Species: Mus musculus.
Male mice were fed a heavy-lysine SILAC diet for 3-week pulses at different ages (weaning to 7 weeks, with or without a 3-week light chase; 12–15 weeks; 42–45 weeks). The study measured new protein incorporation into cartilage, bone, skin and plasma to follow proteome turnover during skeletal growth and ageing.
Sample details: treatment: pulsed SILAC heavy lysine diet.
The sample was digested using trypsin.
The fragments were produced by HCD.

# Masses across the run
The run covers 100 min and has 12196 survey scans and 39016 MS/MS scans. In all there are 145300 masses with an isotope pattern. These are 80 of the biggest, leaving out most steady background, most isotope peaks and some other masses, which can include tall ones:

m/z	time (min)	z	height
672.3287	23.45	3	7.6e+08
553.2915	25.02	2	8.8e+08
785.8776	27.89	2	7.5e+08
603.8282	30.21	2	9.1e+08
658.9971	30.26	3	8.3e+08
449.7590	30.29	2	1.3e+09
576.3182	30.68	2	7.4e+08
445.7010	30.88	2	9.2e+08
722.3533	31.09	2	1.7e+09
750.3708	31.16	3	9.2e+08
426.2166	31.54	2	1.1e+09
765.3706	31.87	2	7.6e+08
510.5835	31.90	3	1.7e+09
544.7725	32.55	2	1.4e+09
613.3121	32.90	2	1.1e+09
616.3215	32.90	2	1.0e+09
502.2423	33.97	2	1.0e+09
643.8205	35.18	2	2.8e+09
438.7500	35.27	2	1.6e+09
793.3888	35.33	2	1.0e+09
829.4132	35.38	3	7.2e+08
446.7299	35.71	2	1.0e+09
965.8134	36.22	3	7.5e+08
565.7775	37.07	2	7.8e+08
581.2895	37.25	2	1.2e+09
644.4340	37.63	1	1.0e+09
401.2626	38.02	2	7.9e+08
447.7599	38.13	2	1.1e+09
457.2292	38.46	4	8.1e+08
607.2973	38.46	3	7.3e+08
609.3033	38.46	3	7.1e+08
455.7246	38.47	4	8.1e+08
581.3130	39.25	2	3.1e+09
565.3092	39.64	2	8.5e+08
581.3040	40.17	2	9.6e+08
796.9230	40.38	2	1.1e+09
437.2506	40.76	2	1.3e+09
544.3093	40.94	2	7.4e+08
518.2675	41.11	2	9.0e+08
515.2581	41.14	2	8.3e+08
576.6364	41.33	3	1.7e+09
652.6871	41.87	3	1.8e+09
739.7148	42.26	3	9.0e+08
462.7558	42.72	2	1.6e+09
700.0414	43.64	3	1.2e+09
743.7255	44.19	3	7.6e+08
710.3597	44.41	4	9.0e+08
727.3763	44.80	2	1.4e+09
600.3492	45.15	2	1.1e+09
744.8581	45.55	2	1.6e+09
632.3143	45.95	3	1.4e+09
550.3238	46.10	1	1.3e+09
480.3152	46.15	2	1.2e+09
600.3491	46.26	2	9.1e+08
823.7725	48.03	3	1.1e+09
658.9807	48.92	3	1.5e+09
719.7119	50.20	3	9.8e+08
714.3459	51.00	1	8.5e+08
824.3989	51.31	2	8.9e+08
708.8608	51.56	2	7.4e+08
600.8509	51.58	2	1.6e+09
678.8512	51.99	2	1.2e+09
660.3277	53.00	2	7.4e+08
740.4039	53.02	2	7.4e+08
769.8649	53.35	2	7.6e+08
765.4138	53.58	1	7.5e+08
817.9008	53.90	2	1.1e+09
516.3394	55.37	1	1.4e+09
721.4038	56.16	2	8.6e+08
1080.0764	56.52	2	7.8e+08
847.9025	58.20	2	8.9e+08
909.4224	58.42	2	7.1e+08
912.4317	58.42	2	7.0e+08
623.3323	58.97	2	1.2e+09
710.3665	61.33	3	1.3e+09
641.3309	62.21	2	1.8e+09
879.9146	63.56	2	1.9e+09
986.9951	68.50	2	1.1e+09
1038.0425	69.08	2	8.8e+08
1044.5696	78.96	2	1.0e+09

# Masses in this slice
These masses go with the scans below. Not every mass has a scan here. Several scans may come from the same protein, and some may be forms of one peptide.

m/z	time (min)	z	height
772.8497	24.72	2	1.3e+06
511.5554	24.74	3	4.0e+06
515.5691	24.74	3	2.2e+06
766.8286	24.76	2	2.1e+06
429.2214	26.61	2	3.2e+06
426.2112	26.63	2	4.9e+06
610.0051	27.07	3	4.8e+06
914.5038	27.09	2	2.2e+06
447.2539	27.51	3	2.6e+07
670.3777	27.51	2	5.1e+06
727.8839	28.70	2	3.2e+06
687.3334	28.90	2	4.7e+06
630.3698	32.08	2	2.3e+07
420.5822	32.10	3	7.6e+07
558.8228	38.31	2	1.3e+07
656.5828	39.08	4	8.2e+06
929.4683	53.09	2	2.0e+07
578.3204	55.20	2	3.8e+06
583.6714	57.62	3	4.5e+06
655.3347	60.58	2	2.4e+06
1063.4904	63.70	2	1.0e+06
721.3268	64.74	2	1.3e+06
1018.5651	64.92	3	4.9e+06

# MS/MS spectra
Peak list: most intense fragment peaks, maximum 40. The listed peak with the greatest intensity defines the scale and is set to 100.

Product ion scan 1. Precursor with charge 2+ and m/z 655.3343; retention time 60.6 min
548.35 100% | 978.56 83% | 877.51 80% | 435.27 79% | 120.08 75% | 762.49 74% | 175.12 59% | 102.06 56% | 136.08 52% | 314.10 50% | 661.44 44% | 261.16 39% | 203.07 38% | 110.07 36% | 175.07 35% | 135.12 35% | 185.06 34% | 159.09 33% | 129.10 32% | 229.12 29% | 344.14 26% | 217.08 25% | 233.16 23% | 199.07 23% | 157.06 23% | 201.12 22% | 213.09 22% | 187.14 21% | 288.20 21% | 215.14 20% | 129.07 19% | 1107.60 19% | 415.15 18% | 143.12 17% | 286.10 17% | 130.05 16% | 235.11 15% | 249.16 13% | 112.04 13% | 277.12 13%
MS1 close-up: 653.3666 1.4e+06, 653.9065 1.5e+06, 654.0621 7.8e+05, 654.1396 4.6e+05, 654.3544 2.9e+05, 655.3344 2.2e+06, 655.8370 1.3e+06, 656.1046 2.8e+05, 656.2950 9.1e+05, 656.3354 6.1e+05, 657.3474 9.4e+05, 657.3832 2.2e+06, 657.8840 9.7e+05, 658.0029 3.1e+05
First choice: N(deam)SETDTIIFIR
Match probability: 0.98
Fragment ions: 548.35 y4, 978.56 y8, 877.51 y7, 435.27 y3, 120.08 Imm-F, 762.49 y6, 175.12 y1, 102.06 Imm-E, 314.10 b3-H2O, 661.44 y5, 261.16 int IF, 203.07 b2, 175.07 a2, 185.06 b2-H2O, 217.08 int SE, 233.16 int IF-CO, 199.07 int SE-H2O, 187.14 int TI-CO, 288.20 y2, 215.14 int TI, 1107.60 y9, 415.15 b4-H2O

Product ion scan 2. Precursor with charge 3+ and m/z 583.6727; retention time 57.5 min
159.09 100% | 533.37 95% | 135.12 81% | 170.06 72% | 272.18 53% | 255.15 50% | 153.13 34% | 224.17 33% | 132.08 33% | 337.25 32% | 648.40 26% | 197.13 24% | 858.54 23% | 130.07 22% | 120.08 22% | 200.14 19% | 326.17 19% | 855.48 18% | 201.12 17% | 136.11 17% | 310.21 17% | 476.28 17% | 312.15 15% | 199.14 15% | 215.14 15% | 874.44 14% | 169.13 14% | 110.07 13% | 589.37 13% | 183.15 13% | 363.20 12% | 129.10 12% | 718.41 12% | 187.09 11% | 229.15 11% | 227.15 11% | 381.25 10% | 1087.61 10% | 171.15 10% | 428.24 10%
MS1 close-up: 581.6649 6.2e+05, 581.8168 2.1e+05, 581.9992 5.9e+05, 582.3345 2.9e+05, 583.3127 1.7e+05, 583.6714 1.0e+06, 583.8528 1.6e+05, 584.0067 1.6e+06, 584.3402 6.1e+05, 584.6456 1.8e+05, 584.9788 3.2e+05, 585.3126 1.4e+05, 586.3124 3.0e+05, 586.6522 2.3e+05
First choice: WLDLK(+6)DNPLDPVLAK(+6)
Match probability: 0.99
Fragment ions: 159.09 Imm-W, 533.37 y5, 135.12 y1-H2O, 272.18 a2, 153.13 y1, 224.17 y2, 337.25 y3, 648.40 y6, 197.13 int PV, 858.54 y8, 326.17 int PLD, 136.11 y1-NH3, 310.21 int PVL, 312.15 int DPV, 874.44 b7-NH3, 169.13 int PV-CO, 381.25 y7^2+, 1087.61 y10

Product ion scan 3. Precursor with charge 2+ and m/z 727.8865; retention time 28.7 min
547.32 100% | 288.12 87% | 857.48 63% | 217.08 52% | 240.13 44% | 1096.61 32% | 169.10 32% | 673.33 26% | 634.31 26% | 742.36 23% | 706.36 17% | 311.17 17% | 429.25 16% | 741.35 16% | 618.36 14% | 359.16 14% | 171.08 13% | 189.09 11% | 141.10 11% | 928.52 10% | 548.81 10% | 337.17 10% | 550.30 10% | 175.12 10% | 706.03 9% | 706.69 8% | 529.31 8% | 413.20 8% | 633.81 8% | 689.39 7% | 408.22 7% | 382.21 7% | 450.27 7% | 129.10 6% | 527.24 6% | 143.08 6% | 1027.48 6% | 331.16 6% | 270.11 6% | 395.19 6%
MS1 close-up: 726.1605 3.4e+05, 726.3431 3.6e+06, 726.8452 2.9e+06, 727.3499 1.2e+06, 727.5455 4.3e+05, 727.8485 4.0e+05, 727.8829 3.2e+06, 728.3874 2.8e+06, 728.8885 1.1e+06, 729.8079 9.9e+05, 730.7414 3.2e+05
First choice: SEAAPAAPAAAPPAEK(+6)
Match probability: 0.99
Fragment ions: 547.32 y5, 288.12 b3, 857.48 y9, 217.08 b2, 240.13 int AAP, 1096.61 y12, 169.10 int AP, 311.17 int AAPA, 429.25 y9^2+, 618.36 y6, 359.16 b4, 189.09 a2, 141.10 int AP-CO, 928.52 y10, 548.81 y12^2+, 529.31 y5-H2O, 689.39 y7, 408.22 int PAAPA, 450.27 y4, 527.24 b6, 143.08 int AA, 331.16 a4, 270.11 b3-H2O, 395.19 int PPAE

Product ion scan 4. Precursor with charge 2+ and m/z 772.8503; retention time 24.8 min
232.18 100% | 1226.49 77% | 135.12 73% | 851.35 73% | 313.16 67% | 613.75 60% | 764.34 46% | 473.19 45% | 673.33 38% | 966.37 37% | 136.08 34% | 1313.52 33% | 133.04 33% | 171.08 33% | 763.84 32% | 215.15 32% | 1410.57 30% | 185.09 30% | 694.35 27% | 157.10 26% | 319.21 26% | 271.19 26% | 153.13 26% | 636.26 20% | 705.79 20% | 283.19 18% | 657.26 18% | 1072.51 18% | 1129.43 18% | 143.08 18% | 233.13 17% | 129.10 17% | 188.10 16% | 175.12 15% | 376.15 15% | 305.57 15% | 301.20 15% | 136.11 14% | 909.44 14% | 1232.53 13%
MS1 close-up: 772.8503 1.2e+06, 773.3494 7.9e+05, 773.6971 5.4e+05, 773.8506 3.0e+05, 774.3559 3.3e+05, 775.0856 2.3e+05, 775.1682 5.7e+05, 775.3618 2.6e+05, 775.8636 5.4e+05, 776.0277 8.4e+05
First choice: K(+6)PSPYDGGTYC(cam)C(cam)K(+6)
Match probability: 0.99
Fragment ions: 232.18 b2, 1226.49 y10, 135.12 y1-H2O, 851.35 y7, 313.16 y2, 613.75 y10^2+, 764.34 p-NH3^2+, 473.19 y3, 966.37 y8, 136.08 Imm-Y, 1313.52 y11, 133.04 Imm-C(cam), 763.84 p-H2O^2+, 215.15 b2-NH3, 1410.57 y12, 185.09 int PS, 694.35 b6, 157.10 int PS-CO, 319.21 b3, 153.13 y1, 636.26 y4, 705.79 y12^2+, 657.26 y11^2+, 1072.51 b10, 1129.43 y9, 376.15 int PYD, 301.20 b3-H2O, 136.11 y1-NH3, 909.44 b9, 1232.53 b11

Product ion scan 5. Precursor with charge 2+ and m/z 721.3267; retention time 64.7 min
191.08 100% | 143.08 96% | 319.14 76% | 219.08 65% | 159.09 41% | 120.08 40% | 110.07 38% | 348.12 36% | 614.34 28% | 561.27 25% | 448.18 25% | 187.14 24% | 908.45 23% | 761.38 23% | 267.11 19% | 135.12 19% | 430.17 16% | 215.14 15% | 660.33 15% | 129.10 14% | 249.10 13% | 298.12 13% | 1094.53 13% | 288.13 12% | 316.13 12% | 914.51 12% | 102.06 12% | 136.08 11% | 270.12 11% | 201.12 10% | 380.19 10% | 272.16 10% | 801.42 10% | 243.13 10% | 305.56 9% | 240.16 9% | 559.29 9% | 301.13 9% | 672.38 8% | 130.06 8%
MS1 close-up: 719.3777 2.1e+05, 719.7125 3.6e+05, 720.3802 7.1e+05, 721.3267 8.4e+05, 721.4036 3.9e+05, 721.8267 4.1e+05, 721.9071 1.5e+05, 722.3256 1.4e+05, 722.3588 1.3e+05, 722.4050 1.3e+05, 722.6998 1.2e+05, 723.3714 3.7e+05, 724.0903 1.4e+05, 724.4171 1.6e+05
First choice: SMEWFTVIEHY
Match probability: 0.99
Fragment ions: 191.08 a2, 319.14 y2, 219.08 b2, 159.09 Imm-W, 120.08 Imm-F, 110.07 Imm-H, 348.12 b3, 561.27 y4, 448.18 y3, 908.45 y7, 761.38 y6, 267.11 int EH, 430.17 y3-H2O, 215.14 int IE-CO, 660.33 y5, 249.10 int EH-H2O, 298.12 int EW-H2O, 1094.53 y8, 288.13 int EW-CO, 316.13 int EW, 102.06 Imm-E, 136.08 Imm-Y, 201.12 int TV, 380.19 int IEH, 243.13 int IE, 301.13 y2-H2O

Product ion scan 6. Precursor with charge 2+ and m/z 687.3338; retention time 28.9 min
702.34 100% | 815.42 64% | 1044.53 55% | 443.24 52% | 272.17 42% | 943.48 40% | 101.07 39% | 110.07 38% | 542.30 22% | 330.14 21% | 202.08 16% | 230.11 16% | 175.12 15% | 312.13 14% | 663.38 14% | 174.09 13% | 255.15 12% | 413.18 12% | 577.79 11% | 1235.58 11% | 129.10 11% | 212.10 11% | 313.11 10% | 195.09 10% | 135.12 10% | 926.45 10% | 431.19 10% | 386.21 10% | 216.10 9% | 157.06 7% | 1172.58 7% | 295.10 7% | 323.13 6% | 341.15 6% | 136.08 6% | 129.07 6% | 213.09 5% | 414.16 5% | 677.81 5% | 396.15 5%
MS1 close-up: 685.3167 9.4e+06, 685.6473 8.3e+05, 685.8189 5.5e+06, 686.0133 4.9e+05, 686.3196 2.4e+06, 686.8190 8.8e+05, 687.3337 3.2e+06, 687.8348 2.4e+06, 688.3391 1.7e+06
First choice: NSQTQIC(cam)VGNPR
Match probability: 0.99
Fragment ions: 702.34 y6, 815.42 y7, 1044.53 y9, 443.24 y4, 272.17 y2, 943.48 y8, 101.07 Imm-Q, 542.30 y5, 330.14 b3, 202.08 b2, 230.11 int QT, 175.12 y1, 312.13 b3-H2O, 174.09 a2, 255.15 y2-NH3, 413.18 b4-H2O, 577.79 y10-H2O^2+, 212.10 int NP, 313.11 b3-NH3, 926.45 y8-NH3, 431.19 b4, 386.21 y3, 216.10 int SQ, 1172.58 y10, 414.16 b4-NH3

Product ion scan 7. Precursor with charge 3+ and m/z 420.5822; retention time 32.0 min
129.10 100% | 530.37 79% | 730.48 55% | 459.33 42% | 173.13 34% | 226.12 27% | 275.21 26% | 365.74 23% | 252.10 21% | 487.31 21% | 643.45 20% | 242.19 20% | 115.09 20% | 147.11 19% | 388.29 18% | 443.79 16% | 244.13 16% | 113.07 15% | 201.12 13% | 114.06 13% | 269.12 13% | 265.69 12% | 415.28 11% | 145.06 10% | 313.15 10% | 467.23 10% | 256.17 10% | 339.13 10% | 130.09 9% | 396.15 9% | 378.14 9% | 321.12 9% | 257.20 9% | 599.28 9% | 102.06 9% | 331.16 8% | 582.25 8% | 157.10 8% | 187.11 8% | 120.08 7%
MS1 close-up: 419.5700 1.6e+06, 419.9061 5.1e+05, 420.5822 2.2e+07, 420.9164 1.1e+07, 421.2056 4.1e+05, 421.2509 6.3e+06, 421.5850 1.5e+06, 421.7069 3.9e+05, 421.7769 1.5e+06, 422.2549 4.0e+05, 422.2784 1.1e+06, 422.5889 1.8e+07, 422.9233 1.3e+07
First choice: ER(cit)SGVSLAALKK
Match probability: 0.90
Fragment ions: 129.10 y1-H2O, 530.37 y5, 730.48 y7, 459.33 y4, 173.13 int SL-CO, 226.12 int SGV-H2O, 275.21 y2, 365.74 y7^2+, 487.31 y10^2+, 643.45 y6, 242.19 int LK, 147.11 y1, 388.29 y3, 443.79 y9^2+, 244.13 int SGV, 201.12 int SL, 269.12 b2-H2O, 265.69 y5^2+, 415.28 y8^2+, 145.06 int SG, 256.17 int LAA, 130.09 y1-NH3, 257.20 y2-H2O, 599.28 b6-H2O, 102.06 a1, 331.16 int SGVS, 157.10 int GV, 187.11 int VS

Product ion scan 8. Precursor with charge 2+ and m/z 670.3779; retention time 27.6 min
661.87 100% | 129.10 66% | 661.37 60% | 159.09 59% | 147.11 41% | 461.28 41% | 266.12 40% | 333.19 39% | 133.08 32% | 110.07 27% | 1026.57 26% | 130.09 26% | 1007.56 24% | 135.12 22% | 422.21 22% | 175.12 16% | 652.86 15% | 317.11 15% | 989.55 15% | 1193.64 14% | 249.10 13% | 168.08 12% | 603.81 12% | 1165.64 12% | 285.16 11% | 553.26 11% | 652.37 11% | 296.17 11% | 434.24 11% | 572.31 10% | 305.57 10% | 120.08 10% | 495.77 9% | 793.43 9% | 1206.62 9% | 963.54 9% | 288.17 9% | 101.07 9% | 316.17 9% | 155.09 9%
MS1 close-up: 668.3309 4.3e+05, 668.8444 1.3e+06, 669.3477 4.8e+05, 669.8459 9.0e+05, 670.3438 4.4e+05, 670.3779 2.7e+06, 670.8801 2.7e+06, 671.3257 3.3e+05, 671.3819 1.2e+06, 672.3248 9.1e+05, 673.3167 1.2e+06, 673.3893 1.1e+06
First choice: QGKPRPELTWK
Match probability: 0.99
Fragment ions: 661.87 p-NH3^2+, 129.10 y1-H2O, 661.37 p-H2O^2+, 159.09 Imm-W, 147.11 y1, 333.19 y2, 1026.57 y8, 130.09 y1-NH3, 1007.56 b9, 989.55 b9-H2O, 1193.64 b10, 168.08 b2-H2O, 1165.64 a10, 296.17 b3-H2O, 434.24 y3, 495.77 b9-NH3^2+, 793.43 b7, 101.07 a1, 316.17 y2-NH3

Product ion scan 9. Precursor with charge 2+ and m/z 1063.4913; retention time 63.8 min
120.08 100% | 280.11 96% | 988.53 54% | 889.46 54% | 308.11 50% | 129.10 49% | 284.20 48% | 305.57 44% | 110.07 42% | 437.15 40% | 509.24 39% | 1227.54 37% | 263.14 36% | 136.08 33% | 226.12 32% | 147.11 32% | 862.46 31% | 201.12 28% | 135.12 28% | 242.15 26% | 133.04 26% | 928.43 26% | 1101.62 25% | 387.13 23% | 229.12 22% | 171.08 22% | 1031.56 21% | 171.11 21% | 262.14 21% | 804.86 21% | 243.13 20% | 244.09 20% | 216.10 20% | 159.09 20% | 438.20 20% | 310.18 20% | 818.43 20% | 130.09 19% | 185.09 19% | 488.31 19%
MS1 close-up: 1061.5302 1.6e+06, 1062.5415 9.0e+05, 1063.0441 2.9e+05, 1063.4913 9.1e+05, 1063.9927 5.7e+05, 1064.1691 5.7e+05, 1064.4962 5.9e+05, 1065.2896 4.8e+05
First choice: C(cam)FEGTEDWIVANTDLIDK
Match probability: 0.99
Fragment ions: 120.08 Imm-F, 280.11 a2, 988.53 y9, 889.46 y8, 308.11 b2, 129.10 y1-H2O, 284.20 int IVA, 437.15 b3, 147.11 y1, 201.12 int DL-CO, 133.04 a1, 1101.62 y10, 229.12 int DL, 171.11 int VA, 262.14 y2, 216.10 int NT, 159.09 Imm-W, 818.43 y7, 130.09 y1-NH3, 488.31 y4

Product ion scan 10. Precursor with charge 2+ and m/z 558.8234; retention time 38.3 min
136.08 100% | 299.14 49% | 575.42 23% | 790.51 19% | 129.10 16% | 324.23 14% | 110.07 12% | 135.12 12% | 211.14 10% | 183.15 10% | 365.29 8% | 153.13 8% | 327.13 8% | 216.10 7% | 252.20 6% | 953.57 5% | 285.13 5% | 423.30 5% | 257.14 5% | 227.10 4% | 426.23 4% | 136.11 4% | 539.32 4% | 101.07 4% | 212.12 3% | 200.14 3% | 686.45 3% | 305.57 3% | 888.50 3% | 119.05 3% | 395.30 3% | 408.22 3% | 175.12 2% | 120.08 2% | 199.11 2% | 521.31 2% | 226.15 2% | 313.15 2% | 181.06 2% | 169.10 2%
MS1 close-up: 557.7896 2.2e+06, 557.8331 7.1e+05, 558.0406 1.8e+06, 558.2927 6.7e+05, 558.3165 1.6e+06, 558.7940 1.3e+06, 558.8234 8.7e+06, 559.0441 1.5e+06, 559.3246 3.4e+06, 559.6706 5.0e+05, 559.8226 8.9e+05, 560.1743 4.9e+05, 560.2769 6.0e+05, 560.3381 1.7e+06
First choice: YYSQPILVK(+6)
Match probability: 0.99
Fragment ions: 136.08 Imm-Y, 299.14 a2, 575.42 y5, 790.51 y7, 324.23 int PIL, 135.12 y1-H2O, 211.14 int PI, 183.15 int PI-CO, 365.29 y3, 153.13 y1, 327.13 b2, 216.10 int SQ, 252.20 y2, 953.57 y8, 423.30 int PILV, 426.23 int SQPI, 136.11 y1-NH3, 101.07 Imm-Q, 686.45 y6-NH3, 313.15 int SQP

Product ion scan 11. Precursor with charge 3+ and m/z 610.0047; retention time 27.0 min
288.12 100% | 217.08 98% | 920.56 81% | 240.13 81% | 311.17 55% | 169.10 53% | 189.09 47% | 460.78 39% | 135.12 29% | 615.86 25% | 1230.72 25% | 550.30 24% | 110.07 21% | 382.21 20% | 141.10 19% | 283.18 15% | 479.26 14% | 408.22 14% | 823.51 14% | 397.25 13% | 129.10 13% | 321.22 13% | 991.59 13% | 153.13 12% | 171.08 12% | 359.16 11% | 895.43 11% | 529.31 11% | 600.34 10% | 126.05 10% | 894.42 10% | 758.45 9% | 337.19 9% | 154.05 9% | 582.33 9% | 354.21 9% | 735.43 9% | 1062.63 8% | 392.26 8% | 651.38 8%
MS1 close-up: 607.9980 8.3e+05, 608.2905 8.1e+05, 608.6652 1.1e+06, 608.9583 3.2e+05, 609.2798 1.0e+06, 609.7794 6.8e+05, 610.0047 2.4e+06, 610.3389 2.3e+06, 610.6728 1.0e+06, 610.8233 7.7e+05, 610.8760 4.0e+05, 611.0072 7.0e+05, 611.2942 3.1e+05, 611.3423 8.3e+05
Relative to scan 3, this peptide measures about 373.23 Da heavier. Recurring here: scan 3's b2, b3 and b4. Shifted by that mass: scan 3's y4 to 823.51 (y8 here), y5 to 920.56 (y9 here), y6 to 991.59 (y10 here), y7 to 1062.63 (y11 here), y9 to 1230.72 (y13 here).
First choice: SEAAPAAPAAAPPAEK(+6)APAK(+6)
Match probability: 0.99
Fragment ions: 288.12 b3, 217.08 b2, 920.56 y9, 240.13 int AAP, 311.17 int AAPA, 169.10 int AP, 189.09 a2, 460.78 y9^2+, 135.12 y1-H2O, 615.86 y13^2+, 1230.72 y13, 141.10 int AP-CO, 479.26 int PAAPAA, 408.22 int PAAPA, 823.51 y8, 321.22 y3, 991.59 y10, 153.13 y1, 359.16 b4, 529.31 int PPAEK(+6), 600.34 int PPAEK(+6)A, 337.19 int PAAP, 735.43 y16^2+, 1062.63 y11, 392.26 y4, 651.38 y14^2+

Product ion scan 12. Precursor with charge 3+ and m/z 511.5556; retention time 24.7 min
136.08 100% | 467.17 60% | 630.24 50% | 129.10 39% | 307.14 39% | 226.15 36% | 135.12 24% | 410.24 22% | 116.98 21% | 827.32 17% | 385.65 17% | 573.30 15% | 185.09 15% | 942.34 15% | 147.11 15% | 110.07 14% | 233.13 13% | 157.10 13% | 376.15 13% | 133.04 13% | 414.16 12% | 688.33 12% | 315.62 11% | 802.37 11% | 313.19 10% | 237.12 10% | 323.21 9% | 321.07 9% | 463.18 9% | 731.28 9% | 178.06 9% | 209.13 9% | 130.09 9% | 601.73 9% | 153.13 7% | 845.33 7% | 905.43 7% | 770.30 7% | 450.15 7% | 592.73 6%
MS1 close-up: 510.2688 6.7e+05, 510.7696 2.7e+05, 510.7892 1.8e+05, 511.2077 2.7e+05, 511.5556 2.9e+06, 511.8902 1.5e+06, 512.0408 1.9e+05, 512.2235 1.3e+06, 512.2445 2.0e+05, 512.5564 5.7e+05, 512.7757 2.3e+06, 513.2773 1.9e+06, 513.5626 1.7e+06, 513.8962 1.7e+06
First choice: KPSPYDGGTYC(cam)C(cam)K
Match probability: 0.99
Fragment ions: 136.08 Imm-Y, 467.17 y3, 630.24 y4, 129.10 y1-H2O, 307.14 y2, 226.15 b2, 410.24 b4, 827.32 y7-H2O, 385.65 y6-H2O^2+, 573.30 b5, 185.09 int PS, 942.34 y8-H2O, 147.11 y1, 157.10 b3^2+, 376.15 int PYD, 133.04 Imm-C(cam), 414.16 y7-H2O^2+, 688.33 b6, 315.62 y4^2+, 802.37 b8, 313.19 b3, 321.07 int C(cam)C(cam), 463.18 int SPYD, 731.28 y5, 209.13 b2-NH3, 130.09 y1-NH3, 601.73 y10-H2O^2+, 845.33 y7, 770.30 y6-H2O, 450.15 y3-NH3

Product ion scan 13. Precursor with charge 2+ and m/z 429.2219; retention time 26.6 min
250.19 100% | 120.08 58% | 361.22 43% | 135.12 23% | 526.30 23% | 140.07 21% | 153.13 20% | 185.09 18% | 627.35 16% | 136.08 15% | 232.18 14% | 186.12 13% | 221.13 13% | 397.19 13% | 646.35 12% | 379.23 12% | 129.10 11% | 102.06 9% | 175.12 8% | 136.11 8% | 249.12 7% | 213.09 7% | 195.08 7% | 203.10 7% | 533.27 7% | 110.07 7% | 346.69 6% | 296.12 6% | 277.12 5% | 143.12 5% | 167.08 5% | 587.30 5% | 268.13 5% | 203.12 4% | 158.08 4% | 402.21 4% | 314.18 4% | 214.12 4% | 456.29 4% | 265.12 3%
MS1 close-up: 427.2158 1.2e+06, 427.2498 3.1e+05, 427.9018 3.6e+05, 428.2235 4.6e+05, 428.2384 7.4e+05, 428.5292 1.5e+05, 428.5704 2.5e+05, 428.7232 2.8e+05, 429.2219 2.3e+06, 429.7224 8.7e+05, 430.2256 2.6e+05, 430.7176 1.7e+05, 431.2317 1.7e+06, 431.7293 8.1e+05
First choice: ETTFEPK(+6)
Match probability: 0.99
Fragment ions: 250.19 y2, 120.08 Imm-F, 361.22 y3-H2O, 135.12 y1-H2O, 526.30 y4, 153.13 y1, 627.35 y5, 232.18 y2-H2O, 221.13 int TF-CO, 379.23 y3, 102.06 a1, 136.11 y1-NH3, 249.12 int TF, 213.09 b2-H2O, 203.10 a2, 277.12 int FE, 314.18 y5^2+

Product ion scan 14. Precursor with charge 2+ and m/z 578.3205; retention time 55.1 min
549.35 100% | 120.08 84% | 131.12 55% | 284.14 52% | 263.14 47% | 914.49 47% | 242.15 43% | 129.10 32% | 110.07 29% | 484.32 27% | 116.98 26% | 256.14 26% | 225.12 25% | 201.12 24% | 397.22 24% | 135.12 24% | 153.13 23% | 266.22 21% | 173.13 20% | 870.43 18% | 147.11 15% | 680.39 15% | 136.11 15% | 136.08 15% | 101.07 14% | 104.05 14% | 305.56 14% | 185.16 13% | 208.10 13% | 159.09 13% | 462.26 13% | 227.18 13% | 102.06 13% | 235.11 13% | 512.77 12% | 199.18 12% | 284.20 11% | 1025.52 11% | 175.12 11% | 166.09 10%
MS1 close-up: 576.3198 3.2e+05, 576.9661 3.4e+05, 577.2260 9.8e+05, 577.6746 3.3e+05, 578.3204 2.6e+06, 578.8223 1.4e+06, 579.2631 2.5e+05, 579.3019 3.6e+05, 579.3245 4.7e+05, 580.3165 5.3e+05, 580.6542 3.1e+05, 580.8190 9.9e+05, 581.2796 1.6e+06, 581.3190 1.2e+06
First choice: IQSFMPWIK(+6)
Match probability: 0.99
Fragment ions: 549.35 y4, 120.08 Imm-F, 284.14 int PW, 914.49 y7, 242.15 b2, 256.14 int PW-CO, 225.12 b2-NH3, 397.22 int PWI, 135.12 y1-H2O, 153.13 y1, 266.22 y2, 680.39 y5, 136.11 y1-NH3, 101.07 Imm-Q, 104.05 Imm-M, 159.09 Imm-W, 235.11 int SF, 512.77 y8-H2O^2+, 1025.52 y8-NH3

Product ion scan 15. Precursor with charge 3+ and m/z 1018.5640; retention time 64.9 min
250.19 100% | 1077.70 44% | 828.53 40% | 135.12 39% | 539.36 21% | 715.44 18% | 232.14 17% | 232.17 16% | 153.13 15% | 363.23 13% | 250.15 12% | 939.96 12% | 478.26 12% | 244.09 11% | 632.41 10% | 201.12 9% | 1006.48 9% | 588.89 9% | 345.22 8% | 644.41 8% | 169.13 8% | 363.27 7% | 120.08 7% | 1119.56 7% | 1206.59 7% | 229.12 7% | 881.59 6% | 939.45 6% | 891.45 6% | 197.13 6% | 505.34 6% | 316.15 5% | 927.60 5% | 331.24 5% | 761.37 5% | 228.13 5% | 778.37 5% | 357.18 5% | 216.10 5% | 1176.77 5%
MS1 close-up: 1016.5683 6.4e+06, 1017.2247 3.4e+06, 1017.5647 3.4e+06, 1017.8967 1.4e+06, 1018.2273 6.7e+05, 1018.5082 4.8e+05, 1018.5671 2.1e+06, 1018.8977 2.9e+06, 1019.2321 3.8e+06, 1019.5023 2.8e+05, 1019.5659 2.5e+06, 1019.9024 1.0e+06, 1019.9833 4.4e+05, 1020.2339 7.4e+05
First choice: DK(+6)LDGNELDLSLSDLNEVPVK(+6)ELAALPK(+6)
Match probability: 0.99
Fragment ions: 250.19 y2, 1077.70 y10, 135.12 y1-H2O, 539.36 y10^2+, 232.14 b2-H2O, 232.17 y2-H2O, 153.13 y1, 363.23 b3, 250.15 b2, 939.96 b17^2+ 13C, 478.26 b4, 244.09 int NE, 201.12 int LS, 1006.48 b9, 588.89 y11^2+, 345.22 b3-H2O, 644.41 y12-H2O^2+, 169.13 int VP-CO, 363.27 y3, 1119.56 b10, 1206.59 b11, 229.12 int LD, 881.59 y8, 939.45 b17^2+, 891.45 b8, 197.13 int VP, 505.34 y5, 316.15 int DLS, 331.24 int PVK(+6), 761.37 b14^2+, 228.13 int LN, 778.37 b7, 357.18 int NEL, 216.10 int NE-CO, 1176.77 y11

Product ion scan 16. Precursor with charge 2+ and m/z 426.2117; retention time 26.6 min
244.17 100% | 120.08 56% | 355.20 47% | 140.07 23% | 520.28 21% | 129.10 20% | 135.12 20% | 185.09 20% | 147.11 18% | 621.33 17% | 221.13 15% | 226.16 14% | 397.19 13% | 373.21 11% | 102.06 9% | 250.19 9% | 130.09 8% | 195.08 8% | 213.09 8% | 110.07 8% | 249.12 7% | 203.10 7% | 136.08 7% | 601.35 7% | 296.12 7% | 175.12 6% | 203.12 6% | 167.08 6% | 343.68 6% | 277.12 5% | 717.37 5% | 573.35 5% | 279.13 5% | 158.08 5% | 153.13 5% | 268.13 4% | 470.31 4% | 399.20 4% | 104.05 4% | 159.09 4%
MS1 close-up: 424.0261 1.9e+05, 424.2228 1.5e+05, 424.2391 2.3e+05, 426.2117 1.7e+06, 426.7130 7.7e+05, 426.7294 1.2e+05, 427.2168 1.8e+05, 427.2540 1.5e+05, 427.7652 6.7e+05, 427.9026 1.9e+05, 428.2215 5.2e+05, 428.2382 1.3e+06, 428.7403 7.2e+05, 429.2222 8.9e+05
Compared with scan 13, the neutral mass is about 6.02 Da lighter. Moved by the same mass: scan 13's y1 to 147.11, y2 to 244.17, y3 to 373.21, y4 to 520.28, y5 to 621.33.
First choice: ETTFEPK
Match probability: 0.99
Fragment ions: 244.17 y2, 120.08 Imm-F, 355.20 y3-H2O, 520.28 y4, 129.10 y1-H2O, 147.11 y1, 621.33 y5, 221.13 int TF-CO, 226.16 y2-H2O, 373.21 y3, 102.06 a1, 130.09 y1-NH3, 213.09 b2-H2O, 249.12 int TF, 203.10 a2, 277.12 int FE

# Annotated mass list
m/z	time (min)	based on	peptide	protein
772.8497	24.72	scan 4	K(+6)PSPYDGGTYC(cam)C(cam)K(+6)	Mybpc1
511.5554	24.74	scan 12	KPSPYDGGTYC(cam)C(cam)K	Mybpc1
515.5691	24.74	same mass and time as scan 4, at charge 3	K(+6)PSPYDGGTYC(cam)C(cam)K(+6)	Mybpc1
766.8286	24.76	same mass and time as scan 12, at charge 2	KPSPYDGGTYC(cam)C(cam)K	Mybpc1
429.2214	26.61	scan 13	ETTFEPK(+6)	Mybpc1
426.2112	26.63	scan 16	ETTFEPK	Mybpc1
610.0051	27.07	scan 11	SEAAPAAPAAAPPAEK(+6)APAK(+6)	H1-2
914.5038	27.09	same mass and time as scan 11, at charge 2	SEAAPAAPAAAPPAEK(+6)APAK(+6)	H1-2
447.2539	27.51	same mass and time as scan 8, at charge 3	QGKPRPELTWK	Mybpc1
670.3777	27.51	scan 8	QGKPRPELTWK	Mybpc1
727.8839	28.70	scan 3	SEAAPAAPAAAPPAEK(+6)	H1-2
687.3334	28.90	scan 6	NSQTQIC(cam)VGNPR	Ctsg
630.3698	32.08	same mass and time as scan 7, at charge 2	ER(cit)SGVSLAALKK	H1-2 (or a close relative)
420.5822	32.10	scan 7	ER(cit)SGVSLAALKK	H1-2 (or a close relative)
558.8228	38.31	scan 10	YYSQPILVK(+6)	Mybpc1
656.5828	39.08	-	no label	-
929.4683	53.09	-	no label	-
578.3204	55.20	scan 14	IQSFMPWIK(+6)	Ctsg
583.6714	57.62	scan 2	WLDLK(+6)DNPLDPVLAK(+6)	Lrrc59
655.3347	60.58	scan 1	N(deam)SETDTIIFIR	Mybpc1
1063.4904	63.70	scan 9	C(cam)FEGTEDWIVANTDLIDK	Mybpc1
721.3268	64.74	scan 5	SMEWFTVIEHY	Mybpc1
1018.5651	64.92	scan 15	DK(+6)LDGNELDLSLSDLNEVPVK(+6)ELAALPK(+6)	Lrrc59

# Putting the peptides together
- Scans 1, 4, 5, 8, 9, 10, 12, 13 and 16: 7 peptides of Myosin-binding protein C, slow-type (Mybpc1, A0A571BEN1). These scans cover residues 663-669, 744-761, 792-800, 833-843, 858-868, 944-954 and 1077-1089 of its 1139 residues.
- Scans 2 and 15: 2 peptides of Leucine-rich repeat-containing protein 59 (Lrrc59, Q922Q8). These scans cover residues 13-40 and 112-126 of its 307 residues.
- Scans 3, 7 and 11: 3 peptides of Histone H1.2 (H1-2, P15864). These scans cover residues 2-21 and 53-64 of its 212 residues. 1 of the peptides could also come from a close relative.
- Scans 6 and 14: 2 peptides of Cathepsin G (Ctsg, P28293). These scans cover residues 180-191 and 231-239 of its 261 residues.